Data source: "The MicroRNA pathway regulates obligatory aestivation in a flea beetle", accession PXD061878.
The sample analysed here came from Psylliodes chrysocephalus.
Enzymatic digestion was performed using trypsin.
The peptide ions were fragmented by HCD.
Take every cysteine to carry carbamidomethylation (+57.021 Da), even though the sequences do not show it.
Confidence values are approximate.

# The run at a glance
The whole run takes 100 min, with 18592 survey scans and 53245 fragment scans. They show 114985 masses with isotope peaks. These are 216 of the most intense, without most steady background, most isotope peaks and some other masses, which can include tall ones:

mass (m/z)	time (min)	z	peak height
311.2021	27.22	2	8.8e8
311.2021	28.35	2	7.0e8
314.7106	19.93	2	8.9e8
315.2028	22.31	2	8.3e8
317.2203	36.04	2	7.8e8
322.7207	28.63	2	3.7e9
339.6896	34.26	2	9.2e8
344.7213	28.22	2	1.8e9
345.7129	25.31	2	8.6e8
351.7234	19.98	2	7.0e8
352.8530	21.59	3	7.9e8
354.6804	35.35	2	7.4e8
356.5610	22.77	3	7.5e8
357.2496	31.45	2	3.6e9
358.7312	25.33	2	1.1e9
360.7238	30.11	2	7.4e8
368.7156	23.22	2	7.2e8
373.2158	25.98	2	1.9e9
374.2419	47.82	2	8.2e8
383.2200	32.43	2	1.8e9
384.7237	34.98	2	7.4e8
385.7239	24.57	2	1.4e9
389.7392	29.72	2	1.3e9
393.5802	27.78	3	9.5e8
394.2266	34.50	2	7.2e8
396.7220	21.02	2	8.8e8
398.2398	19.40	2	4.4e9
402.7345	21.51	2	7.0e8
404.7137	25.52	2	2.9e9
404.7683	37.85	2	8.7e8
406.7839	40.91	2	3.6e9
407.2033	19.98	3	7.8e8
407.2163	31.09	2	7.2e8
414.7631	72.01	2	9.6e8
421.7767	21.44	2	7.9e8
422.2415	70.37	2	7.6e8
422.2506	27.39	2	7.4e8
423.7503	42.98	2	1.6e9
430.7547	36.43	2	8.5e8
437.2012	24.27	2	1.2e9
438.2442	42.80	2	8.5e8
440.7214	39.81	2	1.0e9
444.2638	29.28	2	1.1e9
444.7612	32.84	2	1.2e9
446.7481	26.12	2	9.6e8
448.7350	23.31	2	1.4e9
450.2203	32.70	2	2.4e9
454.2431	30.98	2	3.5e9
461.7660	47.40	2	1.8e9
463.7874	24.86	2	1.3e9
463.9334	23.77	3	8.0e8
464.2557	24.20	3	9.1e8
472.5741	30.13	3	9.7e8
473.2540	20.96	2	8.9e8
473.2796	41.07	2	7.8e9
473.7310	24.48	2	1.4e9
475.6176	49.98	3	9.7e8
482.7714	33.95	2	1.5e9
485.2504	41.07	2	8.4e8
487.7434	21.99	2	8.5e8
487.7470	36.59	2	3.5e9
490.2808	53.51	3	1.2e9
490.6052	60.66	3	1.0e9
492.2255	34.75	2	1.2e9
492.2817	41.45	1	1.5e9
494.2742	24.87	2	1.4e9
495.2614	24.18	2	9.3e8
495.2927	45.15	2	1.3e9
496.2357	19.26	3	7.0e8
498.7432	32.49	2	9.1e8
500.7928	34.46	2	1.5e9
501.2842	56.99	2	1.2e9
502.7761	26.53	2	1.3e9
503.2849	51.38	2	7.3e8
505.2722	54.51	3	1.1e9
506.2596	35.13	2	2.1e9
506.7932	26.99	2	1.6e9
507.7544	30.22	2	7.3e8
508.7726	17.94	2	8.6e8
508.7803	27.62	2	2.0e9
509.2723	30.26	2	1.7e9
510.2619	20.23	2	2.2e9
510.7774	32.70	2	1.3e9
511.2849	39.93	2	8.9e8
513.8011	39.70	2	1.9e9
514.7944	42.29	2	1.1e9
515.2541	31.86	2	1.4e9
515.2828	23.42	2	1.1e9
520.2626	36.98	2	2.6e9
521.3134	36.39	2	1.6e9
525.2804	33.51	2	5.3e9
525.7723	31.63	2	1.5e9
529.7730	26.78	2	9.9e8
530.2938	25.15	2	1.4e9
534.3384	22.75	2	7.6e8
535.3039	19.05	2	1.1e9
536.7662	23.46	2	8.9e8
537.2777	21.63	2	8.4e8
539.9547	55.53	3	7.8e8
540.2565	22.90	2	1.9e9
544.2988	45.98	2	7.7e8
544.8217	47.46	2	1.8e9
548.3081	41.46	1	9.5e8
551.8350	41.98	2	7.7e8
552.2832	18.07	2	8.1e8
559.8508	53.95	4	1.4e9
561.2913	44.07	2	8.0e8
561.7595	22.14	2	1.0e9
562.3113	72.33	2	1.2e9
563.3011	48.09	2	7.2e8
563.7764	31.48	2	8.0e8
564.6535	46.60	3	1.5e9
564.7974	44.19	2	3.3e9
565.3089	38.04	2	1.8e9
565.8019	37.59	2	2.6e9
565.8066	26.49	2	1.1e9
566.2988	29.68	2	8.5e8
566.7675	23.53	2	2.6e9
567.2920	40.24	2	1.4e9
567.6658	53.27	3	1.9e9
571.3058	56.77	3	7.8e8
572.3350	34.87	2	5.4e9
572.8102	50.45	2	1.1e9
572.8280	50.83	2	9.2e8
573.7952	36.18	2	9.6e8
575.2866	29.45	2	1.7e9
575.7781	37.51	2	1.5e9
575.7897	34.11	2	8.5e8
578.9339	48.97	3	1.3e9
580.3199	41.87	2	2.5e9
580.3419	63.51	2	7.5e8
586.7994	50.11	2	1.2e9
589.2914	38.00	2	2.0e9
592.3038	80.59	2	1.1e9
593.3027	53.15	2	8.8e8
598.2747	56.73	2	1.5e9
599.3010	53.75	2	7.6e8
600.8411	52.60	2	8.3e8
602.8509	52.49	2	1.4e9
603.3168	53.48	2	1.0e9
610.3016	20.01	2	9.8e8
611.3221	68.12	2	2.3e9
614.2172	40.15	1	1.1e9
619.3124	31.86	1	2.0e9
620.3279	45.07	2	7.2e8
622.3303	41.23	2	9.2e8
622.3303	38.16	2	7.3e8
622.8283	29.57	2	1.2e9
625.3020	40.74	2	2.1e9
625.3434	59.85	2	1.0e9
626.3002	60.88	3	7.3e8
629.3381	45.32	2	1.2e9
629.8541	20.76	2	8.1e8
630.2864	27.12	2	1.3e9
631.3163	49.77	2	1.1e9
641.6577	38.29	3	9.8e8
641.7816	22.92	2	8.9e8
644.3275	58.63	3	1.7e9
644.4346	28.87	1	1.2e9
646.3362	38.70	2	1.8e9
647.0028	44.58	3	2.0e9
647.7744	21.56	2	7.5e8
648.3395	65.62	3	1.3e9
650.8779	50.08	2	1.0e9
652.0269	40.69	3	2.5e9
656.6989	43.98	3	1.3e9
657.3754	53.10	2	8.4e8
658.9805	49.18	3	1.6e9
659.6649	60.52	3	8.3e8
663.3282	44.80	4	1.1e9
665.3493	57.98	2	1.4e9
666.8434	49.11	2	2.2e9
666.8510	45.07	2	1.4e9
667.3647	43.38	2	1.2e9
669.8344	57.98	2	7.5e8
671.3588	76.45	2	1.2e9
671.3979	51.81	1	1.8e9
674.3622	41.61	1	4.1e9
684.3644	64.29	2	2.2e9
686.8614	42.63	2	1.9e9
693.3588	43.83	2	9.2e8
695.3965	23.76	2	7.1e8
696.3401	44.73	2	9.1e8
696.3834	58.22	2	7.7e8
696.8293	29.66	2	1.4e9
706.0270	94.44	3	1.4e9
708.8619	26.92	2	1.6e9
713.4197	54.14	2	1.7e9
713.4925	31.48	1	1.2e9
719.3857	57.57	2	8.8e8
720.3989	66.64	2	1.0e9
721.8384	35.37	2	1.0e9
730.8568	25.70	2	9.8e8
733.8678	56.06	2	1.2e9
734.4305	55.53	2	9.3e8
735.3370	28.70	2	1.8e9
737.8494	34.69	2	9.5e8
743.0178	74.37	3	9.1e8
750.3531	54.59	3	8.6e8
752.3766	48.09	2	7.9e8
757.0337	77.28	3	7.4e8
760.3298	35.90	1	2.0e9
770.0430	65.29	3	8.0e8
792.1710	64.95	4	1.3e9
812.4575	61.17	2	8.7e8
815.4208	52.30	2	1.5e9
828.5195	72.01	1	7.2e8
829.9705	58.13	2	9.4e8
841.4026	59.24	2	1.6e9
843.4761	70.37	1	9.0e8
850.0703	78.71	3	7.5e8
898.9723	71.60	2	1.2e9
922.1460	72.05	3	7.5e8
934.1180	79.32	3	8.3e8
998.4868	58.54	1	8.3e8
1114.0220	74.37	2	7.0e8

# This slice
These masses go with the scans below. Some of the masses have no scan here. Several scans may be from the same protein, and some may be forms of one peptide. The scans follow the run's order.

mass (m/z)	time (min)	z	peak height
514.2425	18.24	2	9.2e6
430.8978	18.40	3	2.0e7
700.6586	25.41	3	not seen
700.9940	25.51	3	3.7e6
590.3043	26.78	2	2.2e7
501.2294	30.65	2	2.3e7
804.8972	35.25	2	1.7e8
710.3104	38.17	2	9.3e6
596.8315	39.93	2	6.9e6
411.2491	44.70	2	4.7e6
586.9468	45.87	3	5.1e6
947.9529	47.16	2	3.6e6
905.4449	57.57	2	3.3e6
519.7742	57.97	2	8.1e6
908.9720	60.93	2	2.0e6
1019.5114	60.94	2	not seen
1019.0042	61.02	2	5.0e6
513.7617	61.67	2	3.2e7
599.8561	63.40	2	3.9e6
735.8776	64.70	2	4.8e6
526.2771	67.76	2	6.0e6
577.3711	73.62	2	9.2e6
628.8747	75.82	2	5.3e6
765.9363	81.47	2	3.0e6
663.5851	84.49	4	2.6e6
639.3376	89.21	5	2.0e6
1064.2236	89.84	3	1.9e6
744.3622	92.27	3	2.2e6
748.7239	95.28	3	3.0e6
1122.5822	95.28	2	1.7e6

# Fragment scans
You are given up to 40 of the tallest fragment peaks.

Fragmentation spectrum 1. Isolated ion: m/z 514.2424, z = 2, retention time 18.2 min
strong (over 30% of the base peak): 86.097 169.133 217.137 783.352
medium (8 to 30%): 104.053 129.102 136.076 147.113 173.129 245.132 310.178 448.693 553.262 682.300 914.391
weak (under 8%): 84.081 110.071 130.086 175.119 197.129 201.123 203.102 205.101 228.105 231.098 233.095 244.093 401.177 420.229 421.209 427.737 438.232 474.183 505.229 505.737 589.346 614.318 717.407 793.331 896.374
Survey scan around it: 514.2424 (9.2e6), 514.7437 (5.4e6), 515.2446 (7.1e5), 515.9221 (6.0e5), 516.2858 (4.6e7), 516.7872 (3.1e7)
Candidate: LMTEDQYK (confidence 99%)
Ions assigned: y1 (147.113); y2 (310.178); y3 (438.232); y4 (553.262); y5 (682.300); y6 (783.352); y7 (914.391); b2 (245.132); y1-H2O (129.102); y1-NH3 (130.086); y3-NH3 (421.209); y7-H2O (896.374); y7-H2O^2 (448.693); a2 (217.137); internal-TE-CO (203.102); internal-MT-CO (205.101); internal-TE (231.098); internal-MT (233.095); internal-DQ (244.093); internal-TEDQ (474.183); imm. K-NH3 (84.081); imm. L/I (86.097); imm. M (104.053); imm. Y (136.076)

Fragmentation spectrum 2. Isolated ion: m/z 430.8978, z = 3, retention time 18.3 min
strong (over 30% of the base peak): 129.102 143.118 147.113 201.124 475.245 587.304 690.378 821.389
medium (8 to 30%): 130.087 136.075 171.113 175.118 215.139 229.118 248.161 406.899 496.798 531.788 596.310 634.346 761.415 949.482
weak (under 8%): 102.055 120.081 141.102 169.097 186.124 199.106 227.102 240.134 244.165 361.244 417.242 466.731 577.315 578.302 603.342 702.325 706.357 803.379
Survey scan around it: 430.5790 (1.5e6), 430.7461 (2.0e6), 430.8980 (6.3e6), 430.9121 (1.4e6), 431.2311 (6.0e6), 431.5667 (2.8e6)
Candidate: VEIKDESEITK (confidence 99%)
Ions assigned: y1 (147.113); y2 (248.161); y3 (361.244); y5 (577.315); y6 (706.357); y7 (821.389); y8 (949.482); y8^2 (475.245); y9^2 (531.788); y10^2 (596.310); b2 (229.118); y1-H2O (129.102); y1-NH3 (130.087); y7-H2O (803.379); y8-NH3^2 (466.731); y10-H2O^2 (587.304); a2 (201.124); internal-IT (215.139); imm. E (102.055)
Looks chimeric with: VASSVLER [z=2] - b2 (171.113); y1 (175.118); y3 (417.242); y5 (603.342); y6 (690.378); y7 (761.415)

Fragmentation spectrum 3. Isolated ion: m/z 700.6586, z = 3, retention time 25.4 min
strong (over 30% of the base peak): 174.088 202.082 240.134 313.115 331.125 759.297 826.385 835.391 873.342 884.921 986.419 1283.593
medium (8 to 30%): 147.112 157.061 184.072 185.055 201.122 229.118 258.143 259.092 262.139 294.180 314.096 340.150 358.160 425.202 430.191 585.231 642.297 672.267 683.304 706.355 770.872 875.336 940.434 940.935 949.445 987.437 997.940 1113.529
Candidate: NSEVEEKPSLINSSCYDK picked at isotope +1 (confidence 99%)
Ions assigned: y1 (147.112); y2 (262.139); y3 (425.202); y4 (585.231); y5 (672.267); y6 (759.297); y7 (873.342); y8 (986.419); y11 (1283.593); y11^2 (642.297); y12^2 (706.355); y13^2 (770.872); y14^2 (835.391); y15^2 (884.921); y16^2 (949.445); b2 (202.082); b3 (331.125); b4 (430.191); b10 (1113.529); y14-H2O^2 (826.385); y16-H2O^2 (940.434); y16-NH3^2 (940.935); b2-H2O (184.072); b2-NH3 (185.055); b3-H2O (313.115); b3-NH3 (314.096); a2 (174.088); internal-SL (201.122); internal-EV (229.118); internal-EK-H2O (240.134); internal-EK (258.143); internal-EE (259.092); internal-EVE-H2O (340.150); internal-EVE (358.160)

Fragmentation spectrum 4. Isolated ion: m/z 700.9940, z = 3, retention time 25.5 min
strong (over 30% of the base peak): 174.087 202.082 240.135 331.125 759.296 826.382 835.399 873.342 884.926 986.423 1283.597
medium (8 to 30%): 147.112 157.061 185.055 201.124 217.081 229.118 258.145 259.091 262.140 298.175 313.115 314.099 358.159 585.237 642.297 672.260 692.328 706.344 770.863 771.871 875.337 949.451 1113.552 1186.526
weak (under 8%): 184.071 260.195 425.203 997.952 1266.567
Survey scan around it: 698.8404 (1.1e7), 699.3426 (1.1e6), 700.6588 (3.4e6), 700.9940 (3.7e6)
Candidate: NSEVEEKPSLINSSCYDK picked at isotope +2 (confidence 99%)
Ions assigned: y1 (147.112); y2 (262.140); y3 (425.203); y4 (585.237); y5 (672.260); y6 (759.296); y7 (873.342); y8 (986.423); y10 (1186.526); y11 (1283.597); y11^2 (642.297); y12^2 (706.344); y13^2 (770.863); y14^2 (835.399); y15^2 (884.926); y16^2 (949.451); b2 (202.082); b3 (331.125); b10 (1113.552); y11-NH3 (1266.567); y14-H2O^2 (826.382); b2-H2O (184.071); b2-NH3 (185.055); b3-H2O (313.115); b3-NH3 (314.099); a2 (174.087); internal-SL (201.124); internal-SE (217.081); internal-EV (229.118); internal-EK-H2O (240.135); internal-EK (258.145); internal-EE (259.091); internal-PSL (298.175); internal-EVE (358.159)

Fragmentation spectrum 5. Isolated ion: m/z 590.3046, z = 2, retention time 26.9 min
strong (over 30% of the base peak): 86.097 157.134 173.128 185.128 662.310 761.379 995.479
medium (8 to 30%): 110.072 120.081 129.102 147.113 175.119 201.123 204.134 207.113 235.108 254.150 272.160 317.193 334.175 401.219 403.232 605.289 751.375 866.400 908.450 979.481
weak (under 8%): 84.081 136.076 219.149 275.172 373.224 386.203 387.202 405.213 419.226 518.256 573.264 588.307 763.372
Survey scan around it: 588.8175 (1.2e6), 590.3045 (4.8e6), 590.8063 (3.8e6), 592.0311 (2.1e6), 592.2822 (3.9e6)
Candidate: SILDYQNQAK (confidence 99%)
Ions assigned: y1 (147.113); y5 (588.307); y6 (751.375); y7 (866.400); y8 (979.481); b2 (201.123); y1-H2O (129.102); a2 (173.128); imm. K-NH3 (84.081); imm. L/I (86.097); imm. Y (136.076)

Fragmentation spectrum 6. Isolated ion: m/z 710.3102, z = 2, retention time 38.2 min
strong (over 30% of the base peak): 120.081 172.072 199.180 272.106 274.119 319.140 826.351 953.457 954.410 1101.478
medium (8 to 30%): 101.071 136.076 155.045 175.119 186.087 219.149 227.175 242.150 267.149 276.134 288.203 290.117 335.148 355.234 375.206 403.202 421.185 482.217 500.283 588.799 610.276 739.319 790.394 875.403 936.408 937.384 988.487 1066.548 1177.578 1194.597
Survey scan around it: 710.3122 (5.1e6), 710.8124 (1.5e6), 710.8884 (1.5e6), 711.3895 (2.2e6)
Candidate: GNFFQSEQFCR (confidence 99%)
Ions assigned: y1 (175.119); y2 (335.148); y3 (482.217); y4 (610.276); y5 (739.319); y6 (826.351); y7 (954.410); y8 (1101.478); b2 (172.072); b3 (319.140); y7-NH3 (937.384); b2-NH3 (155.045); internal-FQ (276.134); imm. Q (101.071); imm. F (120.081)
Looks chimeric with: IIQLYEEQGISK [z=2] - b2 (227.175); b3 (355.234); y7 (790.394); y8 (953.457); y9 (1066.548); y10 (1194.597)

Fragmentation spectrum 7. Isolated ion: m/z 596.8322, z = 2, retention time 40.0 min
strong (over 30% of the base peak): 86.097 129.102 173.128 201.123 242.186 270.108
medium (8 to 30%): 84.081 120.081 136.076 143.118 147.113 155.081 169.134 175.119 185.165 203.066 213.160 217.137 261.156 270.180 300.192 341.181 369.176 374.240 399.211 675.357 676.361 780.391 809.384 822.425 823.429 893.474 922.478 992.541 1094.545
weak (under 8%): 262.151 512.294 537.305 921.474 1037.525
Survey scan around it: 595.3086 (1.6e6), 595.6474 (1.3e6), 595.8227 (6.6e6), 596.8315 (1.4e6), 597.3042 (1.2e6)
Candidate: SIVLNEYLNK (confidence 99%)
Ions assigned: y1 (147.113); y2 (261.156); y3 (374.240); y4 (537.305); y6 (780.391); y7 (893.474); y8 (992.541); b2 (201.123); b3 (300.192); y1-H2O (129.102); a2 (173.128); internal-IV-CO (185.165); internal-IV (213.160); imm. K-NH3 (84.081); imm. L/I (86.097); imm. Y (136.076)

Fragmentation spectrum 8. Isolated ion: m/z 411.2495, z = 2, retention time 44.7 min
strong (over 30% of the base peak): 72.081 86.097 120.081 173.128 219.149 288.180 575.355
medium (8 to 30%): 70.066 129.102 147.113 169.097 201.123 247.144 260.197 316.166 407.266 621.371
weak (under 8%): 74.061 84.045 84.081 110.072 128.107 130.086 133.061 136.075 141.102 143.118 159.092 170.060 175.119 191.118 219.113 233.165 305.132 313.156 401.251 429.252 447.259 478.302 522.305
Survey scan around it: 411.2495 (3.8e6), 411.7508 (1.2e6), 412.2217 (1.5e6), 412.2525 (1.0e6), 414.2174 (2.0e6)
Candidate: VFPAFLK (confidence 85%)
Ions assigned: y1 (147.113); y2 (260.197); y3 (407.266); y4 (478.302); y5 (575.355); y5^2 (288.180); b2 (247.144); y1-H2O (129.102); y1-NH3 (130.086); a2 (219.149); internal-PA-CO (141.102); internal-PA (169.097); internal-AF-CO (191.118); internal-AF (219.113); internal-FPA (316.166); internal-PAFL (429.252); imm. P (70.066); imm. V (72.081); imm. K-NH3 (84.081); imm. L/I (86.097); imm. F (120.081)

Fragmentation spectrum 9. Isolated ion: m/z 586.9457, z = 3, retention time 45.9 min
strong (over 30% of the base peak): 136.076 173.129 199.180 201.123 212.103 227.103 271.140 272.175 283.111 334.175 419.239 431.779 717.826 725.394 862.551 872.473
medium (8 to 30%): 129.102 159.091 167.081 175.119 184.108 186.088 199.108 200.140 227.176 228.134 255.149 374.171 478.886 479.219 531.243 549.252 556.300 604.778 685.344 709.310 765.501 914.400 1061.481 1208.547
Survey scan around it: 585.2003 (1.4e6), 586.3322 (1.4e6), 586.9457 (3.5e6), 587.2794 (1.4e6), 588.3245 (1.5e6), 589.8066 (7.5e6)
Candidate: IPNPEFFNDEHPFR (confidence 99%)
Ions assigned: y1 (175.119); y3 (419.239); y4 (556.300); y5 (685.344); y8 (1061.481); y8^2 (531.243); y9 (1208.547); y9^2 (604.778); y11^2 (717.826); y11^3 (478.886); y13^3 (549.252); y11-NH3^2 (709.310); internal-PEF (374.171); y11^3+i (479.219)

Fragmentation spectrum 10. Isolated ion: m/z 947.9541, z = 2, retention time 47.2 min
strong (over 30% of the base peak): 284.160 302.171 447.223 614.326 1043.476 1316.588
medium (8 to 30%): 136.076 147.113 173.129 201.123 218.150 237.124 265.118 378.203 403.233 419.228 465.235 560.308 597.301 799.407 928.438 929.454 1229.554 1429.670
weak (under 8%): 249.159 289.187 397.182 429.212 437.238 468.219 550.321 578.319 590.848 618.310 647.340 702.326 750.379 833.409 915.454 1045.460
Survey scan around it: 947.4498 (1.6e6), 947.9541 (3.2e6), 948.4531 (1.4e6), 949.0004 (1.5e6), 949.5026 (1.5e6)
Candidate: SLTYLSWDEGQPNNAAK picked at isotope +1 (confidence 99%)
Ions assigned: y1 (147.113); y2 (218.150); y3 (289.187); y4 (403.233); y6 (614.326); y8 (799.407); y10 (1043.476); y11 (1229.554); y12 (1316.588); y13 (1429.670); b2 (201.123); b3 (302.171); b4 (465.235); b5 (578.319); y6-NH3 (597.301); b3-H2O (284.160); b4-H2O (447.223); b5-H2O (560.308); b6-H2O (647.340); a2 (173.129); a4 (437.238); a5 (550.321); internal-TY-CO (237.124); internal-TY (265.118); internal-LTY (378.203); internal-GQPN (397.182); internal-PNNAA (468.219); imm. Y (136.076)

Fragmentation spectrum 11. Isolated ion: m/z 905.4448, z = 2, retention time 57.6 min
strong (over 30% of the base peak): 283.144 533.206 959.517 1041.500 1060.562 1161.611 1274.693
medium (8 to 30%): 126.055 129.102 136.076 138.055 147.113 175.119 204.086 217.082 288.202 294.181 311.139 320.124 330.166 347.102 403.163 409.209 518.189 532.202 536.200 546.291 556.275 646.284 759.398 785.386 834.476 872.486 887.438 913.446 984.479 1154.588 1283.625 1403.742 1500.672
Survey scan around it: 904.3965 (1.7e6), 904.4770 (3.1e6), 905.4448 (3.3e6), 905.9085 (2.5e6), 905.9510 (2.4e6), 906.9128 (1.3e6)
Candidate: FGDSELTTSLNVEEIR (confidence 99%)
Ions assigned: y1 (175.119); y2 (288.202); y4 (546.291); y6 (759.398); y7 (872.486); y8 (959.517); y9 (1060.562); y10 (1161.611); y11 (1274.693); y12 (1403.742); b3 (320.124); b5 (536.200); b5-H2O (518.189); internal-SE (217.082); internal-SEL (330.166)

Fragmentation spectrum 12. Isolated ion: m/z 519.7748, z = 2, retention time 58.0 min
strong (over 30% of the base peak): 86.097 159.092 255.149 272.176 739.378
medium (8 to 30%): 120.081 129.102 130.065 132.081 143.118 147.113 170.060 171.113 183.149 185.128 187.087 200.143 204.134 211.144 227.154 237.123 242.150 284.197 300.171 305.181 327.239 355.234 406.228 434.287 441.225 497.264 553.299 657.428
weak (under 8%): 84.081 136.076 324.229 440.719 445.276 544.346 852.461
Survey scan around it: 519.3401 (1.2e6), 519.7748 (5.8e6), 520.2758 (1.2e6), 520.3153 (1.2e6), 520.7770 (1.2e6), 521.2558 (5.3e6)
Candidate: WIWFTTGK (confidence 99%)
Ions assigned: y1 (147.113); y2 (204.134); y3 (305.181); y4 (406.228); y5 (553.299); y6 (739.378); y7 (852.461); b2 (300.171); y1-H2O (129.102); a2 (272.176); imm. K-NH3 (84.081); imm. L/I (86.097); imm. F (120.081); imm. W (159.092)

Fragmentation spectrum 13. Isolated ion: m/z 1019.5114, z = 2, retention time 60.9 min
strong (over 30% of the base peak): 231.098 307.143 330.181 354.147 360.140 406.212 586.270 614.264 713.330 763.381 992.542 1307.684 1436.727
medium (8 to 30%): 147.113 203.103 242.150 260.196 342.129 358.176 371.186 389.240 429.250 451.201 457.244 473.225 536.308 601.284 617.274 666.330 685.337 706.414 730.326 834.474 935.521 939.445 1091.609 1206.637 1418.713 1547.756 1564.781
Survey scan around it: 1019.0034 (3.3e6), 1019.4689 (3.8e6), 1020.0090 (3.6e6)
Candidate: TEEEIIEVSDIN[+0.9840]FEELK (confidence 15%); alternatively TEEEIIEVSDINFEELK picked at isotope +1 (confidence 10%); alternatively TEEIEIEVSDINFEELK picked at isotope +1 (confidence 10%)
Ions assigned (first sequence): y1 (147.113); y2 (260.196); y3 (389.240); y12 (1436.727); b2 (231.098); b3 (360.140); y12-H2O (1418.713); b3-H2O (342.129); a2 (203.103)

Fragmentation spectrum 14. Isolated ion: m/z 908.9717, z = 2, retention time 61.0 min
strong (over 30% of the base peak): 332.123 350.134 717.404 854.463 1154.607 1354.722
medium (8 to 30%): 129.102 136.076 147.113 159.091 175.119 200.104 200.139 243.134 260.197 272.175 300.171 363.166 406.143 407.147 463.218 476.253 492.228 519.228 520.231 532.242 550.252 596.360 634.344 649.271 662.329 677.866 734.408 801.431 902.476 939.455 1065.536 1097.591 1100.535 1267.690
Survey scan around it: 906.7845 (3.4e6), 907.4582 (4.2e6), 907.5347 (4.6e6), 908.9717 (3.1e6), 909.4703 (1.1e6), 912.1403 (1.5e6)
Candidate: DSFLSLGGSVHPGQIFR (confidence 99%)
Ions assigned: y1 (175.119); y6 (717.404); y7 (854.463); y10 (1097.591); y11 (1154.607); y12 (1267.690); y12^2 (634.344); y13 (1354.722); y13^2 (677.866); y14^2 (734.408); b3 (350.134); b4 (463.218); b5 (550.252); b11 (1100.535); b3-H2O (332.123); b5-H2O (532.242)

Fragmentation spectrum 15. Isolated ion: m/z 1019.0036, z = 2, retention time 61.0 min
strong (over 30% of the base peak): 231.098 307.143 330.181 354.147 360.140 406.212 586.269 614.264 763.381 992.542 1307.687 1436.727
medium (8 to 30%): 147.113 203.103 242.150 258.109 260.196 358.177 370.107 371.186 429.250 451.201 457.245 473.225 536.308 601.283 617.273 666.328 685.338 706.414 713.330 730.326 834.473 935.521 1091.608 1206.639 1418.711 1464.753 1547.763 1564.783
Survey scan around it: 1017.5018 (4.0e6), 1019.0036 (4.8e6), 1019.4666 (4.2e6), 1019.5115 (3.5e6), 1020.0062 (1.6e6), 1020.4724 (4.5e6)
Candidate: not identified

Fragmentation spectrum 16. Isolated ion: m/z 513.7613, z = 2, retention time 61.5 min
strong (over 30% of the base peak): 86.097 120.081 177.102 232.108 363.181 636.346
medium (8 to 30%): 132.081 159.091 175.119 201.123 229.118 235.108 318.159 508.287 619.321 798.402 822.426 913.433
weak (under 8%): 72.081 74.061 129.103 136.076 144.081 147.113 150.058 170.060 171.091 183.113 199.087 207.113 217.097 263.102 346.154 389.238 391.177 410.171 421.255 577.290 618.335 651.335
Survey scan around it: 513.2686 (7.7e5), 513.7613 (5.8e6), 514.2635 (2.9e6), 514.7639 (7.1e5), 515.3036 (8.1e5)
Candidate: IDFFDLEK (confidence 99%)
Ions assigned: y1 (147.113); y3 (389.238); y5 (651.335); y6 (798.402); y7 (913.433); b2 (229.118); y1-H2O (129.103); a2 (201.123); internal-DFF (410.171); imm. L/I (86.097); imm. F (120.081)

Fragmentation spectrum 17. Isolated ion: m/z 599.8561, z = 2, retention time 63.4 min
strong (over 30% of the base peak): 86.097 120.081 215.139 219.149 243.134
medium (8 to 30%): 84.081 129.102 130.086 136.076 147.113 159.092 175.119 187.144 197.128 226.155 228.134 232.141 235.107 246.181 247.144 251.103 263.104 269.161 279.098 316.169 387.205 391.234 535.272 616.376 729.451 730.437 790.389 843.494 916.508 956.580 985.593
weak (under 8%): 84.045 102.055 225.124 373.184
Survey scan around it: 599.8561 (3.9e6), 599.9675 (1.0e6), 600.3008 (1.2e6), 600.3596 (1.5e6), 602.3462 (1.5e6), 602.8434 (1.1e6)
Candidate: ELLNLEQLVK (confidence 98%)
Ions assigned: y1 (147.113); y2 (246.181); y6 (729.451); y7 (843.494); y8 (956.580); b2 (243.134); y1-H2O (129.102); y1-NH3 (130.086); b2-H2O (225.124); a1 (102.055); a2 (215.139); imm. E-H2O (84.045); imm. K-NH3 (84.081); imm. L/I (86.097)

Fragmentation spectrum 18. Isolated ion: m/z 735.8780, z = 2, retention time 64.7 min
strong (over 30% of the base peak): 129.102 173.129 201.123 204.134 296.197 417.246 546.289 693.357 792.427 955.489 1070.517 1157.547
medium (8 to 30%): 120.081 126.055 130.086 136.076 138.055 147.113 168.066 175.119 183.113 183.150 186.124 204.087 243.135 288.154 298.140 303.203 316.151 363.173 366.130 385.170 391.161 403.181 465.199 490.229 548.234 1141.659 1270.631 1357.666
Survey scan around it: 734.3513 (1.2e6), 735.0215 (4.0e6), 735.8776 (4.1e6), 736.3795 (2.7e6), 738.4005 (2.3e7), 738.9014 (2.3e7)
Candidate: ISLSDYVFENVGK (confidence 99%)
Ions assigned: y1 (147.113); y2 (204.134); y3 (303.203); y4 (417.246); y5 (546.289); y6 (693.357); y7 (792.427); y8 (955.489); y9 (1070.517); y10 (1157.547); y11 (1270.631); y12 (1357.666); b2 (201.123); y1-H2O (129.102); y1-NH3 (130.086); y2-H2O (186.124); b2-H2O (183.113); b3-H2O (296.197); a2 (173.129); internal-SLS (288.154); internal-LSD-H2O (298.140); internal-LSD (316.151); internal-SDY (366.130); internal-FEN (391.161); internal-SLSD (403.181); internal-SDYV (465.199); internal-VFEN (490.229); imm. F (120.081); imm. Y (136.076)

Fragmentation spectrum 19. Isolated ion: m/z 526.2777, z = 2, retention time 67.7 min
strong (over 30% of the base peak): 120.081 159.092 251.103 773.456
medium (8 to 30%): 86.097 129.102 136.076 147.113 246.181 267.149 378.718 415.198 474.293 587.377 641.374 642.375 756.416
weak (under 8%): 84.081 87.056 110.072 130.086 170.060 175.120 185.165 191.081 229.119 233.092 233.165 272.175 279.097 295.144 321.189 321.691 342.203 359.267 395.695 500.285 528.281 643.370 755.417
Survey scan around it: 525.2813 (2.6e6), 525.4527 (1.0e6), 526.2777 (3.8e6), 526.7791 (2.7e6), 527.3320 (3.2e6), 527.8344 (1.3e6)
Candidate: DYWLDIVK (confidence 99%)
Ions assigned: y1 (147.113); y2 (246.181); y3 (359.267); y4 (474.293); y5 (587.377); y6 (773.456); b2 (279.097); y1-H2O (129.102); y1-NH3 (130.086); y6-NH3^2 (378.718); a2 (251.103); internal-LD (229.119); internal-LDI (342.203); internal-WLD (415.198); internal-WLDI (528.281); imm. K-NH3 (84.081); imm. L/I (86.097); imm. Y (136.076); imm. W (159.092)

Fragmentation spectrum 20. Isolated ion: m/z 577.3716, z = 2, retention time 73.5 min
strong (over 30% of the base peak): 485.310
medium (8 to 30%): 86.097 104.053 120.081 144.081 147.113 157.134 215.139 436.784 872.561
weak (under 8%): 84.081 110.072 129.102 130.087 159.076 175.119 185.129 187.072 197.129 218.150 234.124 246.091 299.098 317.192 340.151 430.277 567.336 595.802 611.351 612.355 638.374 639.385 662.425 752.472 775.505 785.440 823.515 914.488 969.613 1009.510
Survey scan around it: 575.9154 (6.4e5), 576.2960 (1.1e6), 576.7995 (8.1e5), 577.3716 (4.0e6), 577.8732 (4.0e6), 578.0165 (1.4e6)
Candidate: LAPPIAIFLAK (confidence 75%); alternatively LAPPLAIFLAK (confidence 25%)
These differ only by I and L, which have the same mass.
Ions assigned (first sequence): y1 (147.113); y2 (218.150); y6 (662.425); y7 (775.505); y8 (872.561); y8^2 (436.784); y9 (969.613); y9^2 (485.310); b2 (185.129); b8 (823.515); y1-H2O (129.102); y1-NH3 (130.087); a2 (157.134); internal-PPIAIF (639.385); imm. K-NH3 (84.081); imm. L/I (86.097); imm. F (120.081)

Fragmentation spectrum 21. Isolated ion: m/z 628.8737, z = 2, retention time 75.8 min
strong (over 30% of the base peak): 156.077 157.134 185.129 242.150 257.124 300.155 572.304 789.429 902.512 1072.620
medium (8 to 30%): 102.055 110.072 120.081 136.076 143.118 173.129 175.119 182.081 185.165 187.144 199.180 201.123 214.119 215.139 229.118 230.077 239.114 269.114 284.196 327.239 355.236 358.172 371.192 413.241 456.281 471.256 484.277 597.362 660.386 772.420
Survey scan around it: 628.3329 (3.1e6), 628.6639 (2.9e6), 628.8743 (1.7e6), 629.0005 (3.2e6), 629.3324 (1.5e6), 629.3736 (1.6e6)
Candidate: ALGILEQLMLR (confidence 99%)
Ions assigned: y1 (175.119); y5 (660.386); y6 (789.429); y7 (902.512); y9 (1072.620); b2 (185.129); b3 (242.150); b4 (355.236); b6 (597.362); a2 (157.134); a4 (327.239); internal-LGI (284.196); internal-LEQ (371.192); internal-GILE (413.241); internal-ILEQ (484.277); imm. E (102.055)

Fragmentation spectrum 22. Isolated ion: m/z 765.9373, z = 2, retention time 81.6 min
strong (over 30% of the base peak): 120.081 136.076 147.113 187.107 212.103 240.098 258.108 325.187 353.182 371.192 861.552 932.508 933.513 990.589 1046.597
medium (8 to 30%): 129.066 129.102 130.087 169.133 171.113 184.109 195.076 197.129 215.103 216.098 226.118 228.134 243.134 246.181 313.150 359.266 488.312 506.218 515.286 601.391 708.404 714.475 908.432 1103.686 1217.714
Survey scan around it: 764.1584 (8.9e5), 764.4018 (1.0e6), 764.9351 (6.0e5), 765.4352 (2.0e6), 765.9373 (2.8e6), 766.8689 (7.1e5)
Candidate: NPTNLEFLLELVK picked at isotope +1 (confidence 99%)
Ions assigned: y1 (147.113); y2 (246.181); y3 (359.266); y4 (488.312); y5 (601.391); y6 (714.475); y7 (861.552); y8 (990.589); y9 (1103.686); y10 (1217.714); y12^2 (708.404); b2 (212.103); b3 (313.150); y1-H2O (129.102); y1-NH3 (130.087); b2-NH3 (195.076); a2 (184.109); imm. F (120.081)

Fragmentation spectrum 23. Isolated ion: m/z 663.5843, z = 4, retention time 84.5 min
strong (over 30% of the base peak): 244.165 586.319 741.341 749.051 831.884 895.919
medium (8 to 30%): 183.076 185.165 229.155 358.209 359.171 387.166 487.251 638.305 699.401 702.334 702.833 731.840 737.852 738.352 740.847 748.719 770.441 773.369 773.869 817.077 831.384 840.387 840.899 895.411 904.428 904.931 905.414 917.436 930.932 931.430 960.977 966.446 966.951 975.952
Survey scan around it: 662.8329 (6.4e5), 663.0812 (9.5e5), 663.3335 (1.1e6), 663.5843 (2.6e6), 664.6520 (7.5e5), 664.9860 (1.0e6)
Candidate: none found

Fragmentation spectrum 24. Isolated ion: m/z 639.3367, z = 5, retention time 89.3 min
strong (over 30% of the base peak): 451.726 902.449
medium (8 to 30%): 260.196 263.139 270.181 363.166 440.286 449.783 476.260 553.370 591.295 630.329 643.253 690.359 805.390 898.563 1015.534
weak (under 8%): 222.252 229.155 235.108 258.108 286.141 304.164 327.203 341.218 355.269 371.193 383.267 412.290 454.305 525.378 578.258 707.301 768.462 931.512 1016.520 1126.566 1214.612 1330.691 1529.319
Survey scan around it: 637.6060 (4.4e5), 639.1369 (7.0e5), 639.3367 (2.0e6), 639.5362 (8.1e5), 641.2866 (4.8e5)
Candidate: VGIIGISQYAQEALGDVVYAQLPDVDTDLK picked at isotope +2 (confidence 90%)
Ions assigned: y2 (260.196); y5 (591.295); y6 (690.359); y7 (805.390); y8 (902.449); y8^2 (451.726); y9 (1015.534); y11 (1214.612); b3 (270.181); b4 (383.267); b5 (440.286); b6 (553.370); b8 (768.462); b9 (931.512); b13 (1330.691); y10-NH3 (1126.566); a4 (355.269); a5 (412.290); a6 (525.378); internal-YA (235.108); internal-QE (258.108); internal-VY (263.139); internal-LGD (286.141); internal-GIIG (341.218); internal-QYA (363.166); internal-EALG (371.193); internal-PDVDTD (643.253)

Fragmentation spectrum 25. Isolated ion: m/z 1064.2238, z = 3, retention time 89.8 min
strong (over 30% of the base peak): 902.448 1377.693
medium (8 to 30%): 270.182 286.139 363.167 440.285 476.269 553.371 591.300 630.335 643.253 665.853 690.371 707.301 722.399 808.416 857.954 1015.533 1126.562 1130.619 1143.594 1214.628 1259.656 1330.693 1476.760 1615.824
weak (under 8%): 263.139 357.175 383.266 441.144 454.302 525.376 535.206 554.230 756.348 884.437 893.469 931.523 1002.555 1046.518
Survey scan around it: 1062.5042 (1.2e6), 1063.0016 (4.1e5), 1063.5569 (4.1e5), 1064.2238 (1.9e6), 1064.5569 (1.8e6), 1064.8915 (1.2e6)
Candidate: VGIIGISQYAQEALGDVVYAQLPDVDTDLK (confidence 99%)
Ions assigned: y4 (476.269); y5 (591.300); y6 (690.371); y8 (902.448); y9 (1015.533); y10 (1143.594); y11 (1214.628); y12 (1377.693); y13 (1476.760); b3 (270.182); b4 (383.266); b5 (440.285); b6 (553.371); b9 (931.523); b10 (1002.555); b11 (1130.619); b12 (1259.656); b13 (1330.693); b16 (1615.824); y8-H2O (884.437); y10-NH3 (1126.562); a6 (525.376); internal-VY (263.139); internal-LGD (286.139); internal-ALGD (357.175); internal-QYA (363.167); internal-PDVDTD (643.253)

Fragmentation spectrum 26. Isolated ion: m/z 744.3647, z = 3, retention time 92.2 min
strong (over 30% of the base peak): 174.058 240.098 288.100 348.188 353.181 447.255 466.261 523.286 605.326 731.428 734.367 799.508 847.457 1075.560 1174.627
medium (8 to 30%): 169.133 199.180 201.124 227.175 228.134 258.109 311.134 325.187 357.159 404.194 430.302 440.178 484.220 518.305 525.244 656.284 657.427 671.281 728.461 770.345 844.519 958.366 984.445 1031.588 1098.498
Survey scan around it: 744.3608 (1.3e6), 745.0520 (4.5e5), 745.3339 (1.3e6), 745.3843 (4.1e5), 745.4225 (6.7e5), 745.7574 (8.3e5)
Candidate: [+42.0106]-MNPVCEQGVVDLLESAVNSK (confidence 99%)
Ions assigned: y3 (348.188); y4 (447.255); y6 (605.326); y7 (734.367); y8 (847.457); y10 (1075.560); y11 (1174.627); b1 (174.058); b2 (288.100); b4 (484.220); b8 (958.366); a3 (357.159); internal-LL-CO (199.180); internal-LL (227.175); internal-EQ-H2O (240.098); internal-EQ (258.109); internal-PVCEQG (671.281)

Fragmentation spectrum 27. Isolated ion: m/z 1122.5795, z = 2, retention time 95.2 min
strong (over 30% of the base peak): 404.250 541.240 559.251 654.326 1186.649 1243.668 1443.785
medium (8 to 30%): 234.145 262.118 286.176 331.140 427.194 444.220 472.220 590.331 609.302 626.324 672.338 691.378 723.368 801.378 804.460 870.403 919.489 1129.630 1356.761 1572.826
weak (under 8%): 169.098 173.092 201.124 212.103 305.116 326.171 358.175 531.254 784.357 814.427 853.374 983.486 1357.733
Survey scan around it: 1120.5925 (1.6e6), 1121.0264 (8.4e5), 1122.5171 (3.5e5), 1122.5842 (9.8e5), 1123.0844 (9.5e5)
Candidate: [-17.0265]-QVFNSLESLGGPLDLTWGLSK (confidence 99%)
Ions assigned: y2 (234.145); y4 (404.250); y5 (590.331); y6 (691.378); y7 (804.460); y8 (919.489); y10 (1129.630); y11 (1186.649); y12 (1243.668); y13 (1356.761); y14 (1443.785); y15 (1572.826); b3 (358.175); b4 (472.220); b5 (559.251); b6 (672.338); b7 (801.378); b5-H2O (541.240); b6-H2O (654.326); b7-NH3 (784.357); b8-H2O (870.403); b9-H2O (983.486); a5 (531.254); internal-SL (201.124); internal-GGP (212.103); internal-FN (262.118); internal-PLD (326.171)

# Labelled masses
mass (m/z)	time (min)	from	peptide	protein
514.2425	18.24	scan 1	LMTEDQYK	Glycine cleavage system H protein (A0A9P0GCI5)
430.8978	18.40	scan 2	VEIKDESEITK	Glycine cleavage system H protein (A0A9P0GCI5)
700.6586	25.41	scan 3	NSEVEEKPSLINSSCYDK picked at isotope +1	Glycine cleavage system H protein (A0A9P0GCI5)
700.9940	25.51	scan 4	NSEVEEKPSLINSSCYDK picked at isotope +2	Glycine cleavage system H protein (A0A9P0GCI5)
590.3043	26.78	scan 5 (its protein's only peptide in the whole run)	SILDYQNQAK	Vesicle-trafficking protein SEC22b-B (A0A9P0CW58) (rests on one peptide)
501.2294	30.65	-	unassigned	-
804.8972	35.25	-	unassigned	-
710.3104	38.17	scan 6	GNFFQSEQFCR	C-type lectin domain-containing protein (A0A9P0D610)
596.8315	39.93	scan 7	SIVLNEYLNK	Peptidase M3A/M3B catalytic domain-containing protein (A0A9P0CY59)
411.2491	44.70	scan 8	VFPAFLK	CHK kinase-like domain-containing protein (A0A9P0CU42)
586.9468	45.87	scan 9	IPNPEFFNDEHPFR	Calnexin (A0A9P0CJI2)
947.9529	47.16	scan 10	SLTYLSWDEGQPNNAAK picked at isotope +1	C-type lectin domain-containing protein (A0A9P0D610)
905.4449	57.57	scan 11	FGDSELTTSLNVEEIR	Peptidase M3A/M3B catalytic domain-containing protein (A0A9P0CY59)
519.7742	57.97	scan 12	WIWFTTGK	C-type lectin domain-containing protein (A0A9P0D610)
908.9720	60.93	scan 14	DSFLSLGGSVHPGQIFR	Peptidase M3A/M3B catalytic domain-containing protein (A0A9P0CY59)
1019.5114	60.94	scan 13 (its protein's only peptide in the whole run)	TEEEIIEVSDIN[+0.9840]FEELK (only a guess)	Superkiller viralicidic activity 2-like 2 (A0A9P0D6P4), if the peptide is right (rests on one peptide)
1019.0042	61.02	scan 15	unassigned	-
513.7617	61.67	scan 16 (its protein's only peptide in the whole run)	IDFFDLEK	Uncharacterized protein (A0A9P0GF17) (rests on one peptide)
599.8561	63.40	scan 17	ELLNLEQLVK	AIP/AIPL N-terminal FKBP-type PPIase domain-containing protein (A0A9P0DFE6)
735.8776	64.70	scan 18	ISLSDYVFENVGK	4-coumarate--CoA ligase (A0A9P0GCQ5)
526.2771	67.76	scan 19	DYWLDIVK	Peptidase M3A/M3B catalytic domain-containing protein (A0A9P0CY59)
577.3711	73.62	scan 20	LAPPIAIFLAK (I or L uncertain)	4-coumarate--CoA ligase (A0A9P0GCQ5)
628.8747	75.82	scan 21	ALGILEQLMLR	AIP/AIPL N-terminal FKBP-type PPIase domain-containing protein (A0A9P0DFE6)
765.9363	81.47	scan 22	NPTNLEFLLELVK picked at isotope +1	AIP/AIPL N-terminal FKBP-type PPIase domain-containing protein (A0A9P0DFE6)
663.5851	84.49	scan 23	unassigned	-
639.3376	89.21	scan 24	VGIIGISQYAQEALGDVVYAQLPDVDTDLK picked at isotope +2	Glycine cleavage system H protein (A0A9P0GCI5)
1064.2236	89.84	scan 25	VGIIGISQYAQEALGDVVYAQLPDVDTDLK	Glycine cleavage system H protein (A0A9P0GCI5)
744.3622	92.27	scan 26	[+42.0106]-MNPVCEQGVVDLLESAVNSK	CHK kinase-like domain-containing protein (A0A9P0CU42)
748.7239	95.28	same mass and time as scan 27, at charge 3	[-17.0265]-QVFNSLESLGGPLDLTWGLSK	Peptidase M3A/M3B catalytic domain-containing protein (A0A9P0CY59)
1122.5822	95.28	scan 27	[-17.0265]-QVFNSLESLGGPLDLTWGLSK	Peptidase M3A/M3B catalytic domain-containing protein (A0A9P0CY59)

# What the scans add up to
- Scans 1, 2, 3, 4, 24 and 25: 4 peptides of Glycine cleavage system H protein (PSYICH_LOCUS9288, A0A9P0GCI5). These scans cover residues 56-85, 114-131 and 137-155 of its 164 residues.
- Scans 6, 10 and 12: 3 peptides of C-type lectin domain-containing protein (PSYICH_LOCUS13398, A0A9P0D610). These scans cover residues 71-81 and 126-150 of its 208 residues.
- Scans 7, 11, 14, 19 and 27: 5 peptides of Peptidase M3A/M3B catalytic domain-containing protein (PSYICH_LOCUS12174, A0A9P0CY59). These scans cover residues 91-111, 188-197, 285-300, 606-613 and 682-698 of its 719 residues.
- Scans 8 and 26: 2 peptides of CHK kinase-like domain-containing protein (PSYICH_LOCUS6418, A0A9P0CU42). These scans cover residues 1-20 and 90-96 of its 407 residues.
- Scans 17, 21 and 22: 3 peptides of AIP/AIPL N-terminal FKBP-type PPIase domain-containing protein (PSYICH_LOCUS15052, A0A9P0DFE6). These scans cover residues 136-148, 197-207 and 297-306 of its 321 residues.
- Scans 18 and 20: 2 peptides of 4-coumarate--CoA ligase (PSYICH_LOCUS8613, A0A9P0GCQ5). These scans cover residues 49-61 and 314-324 of its 575 residues.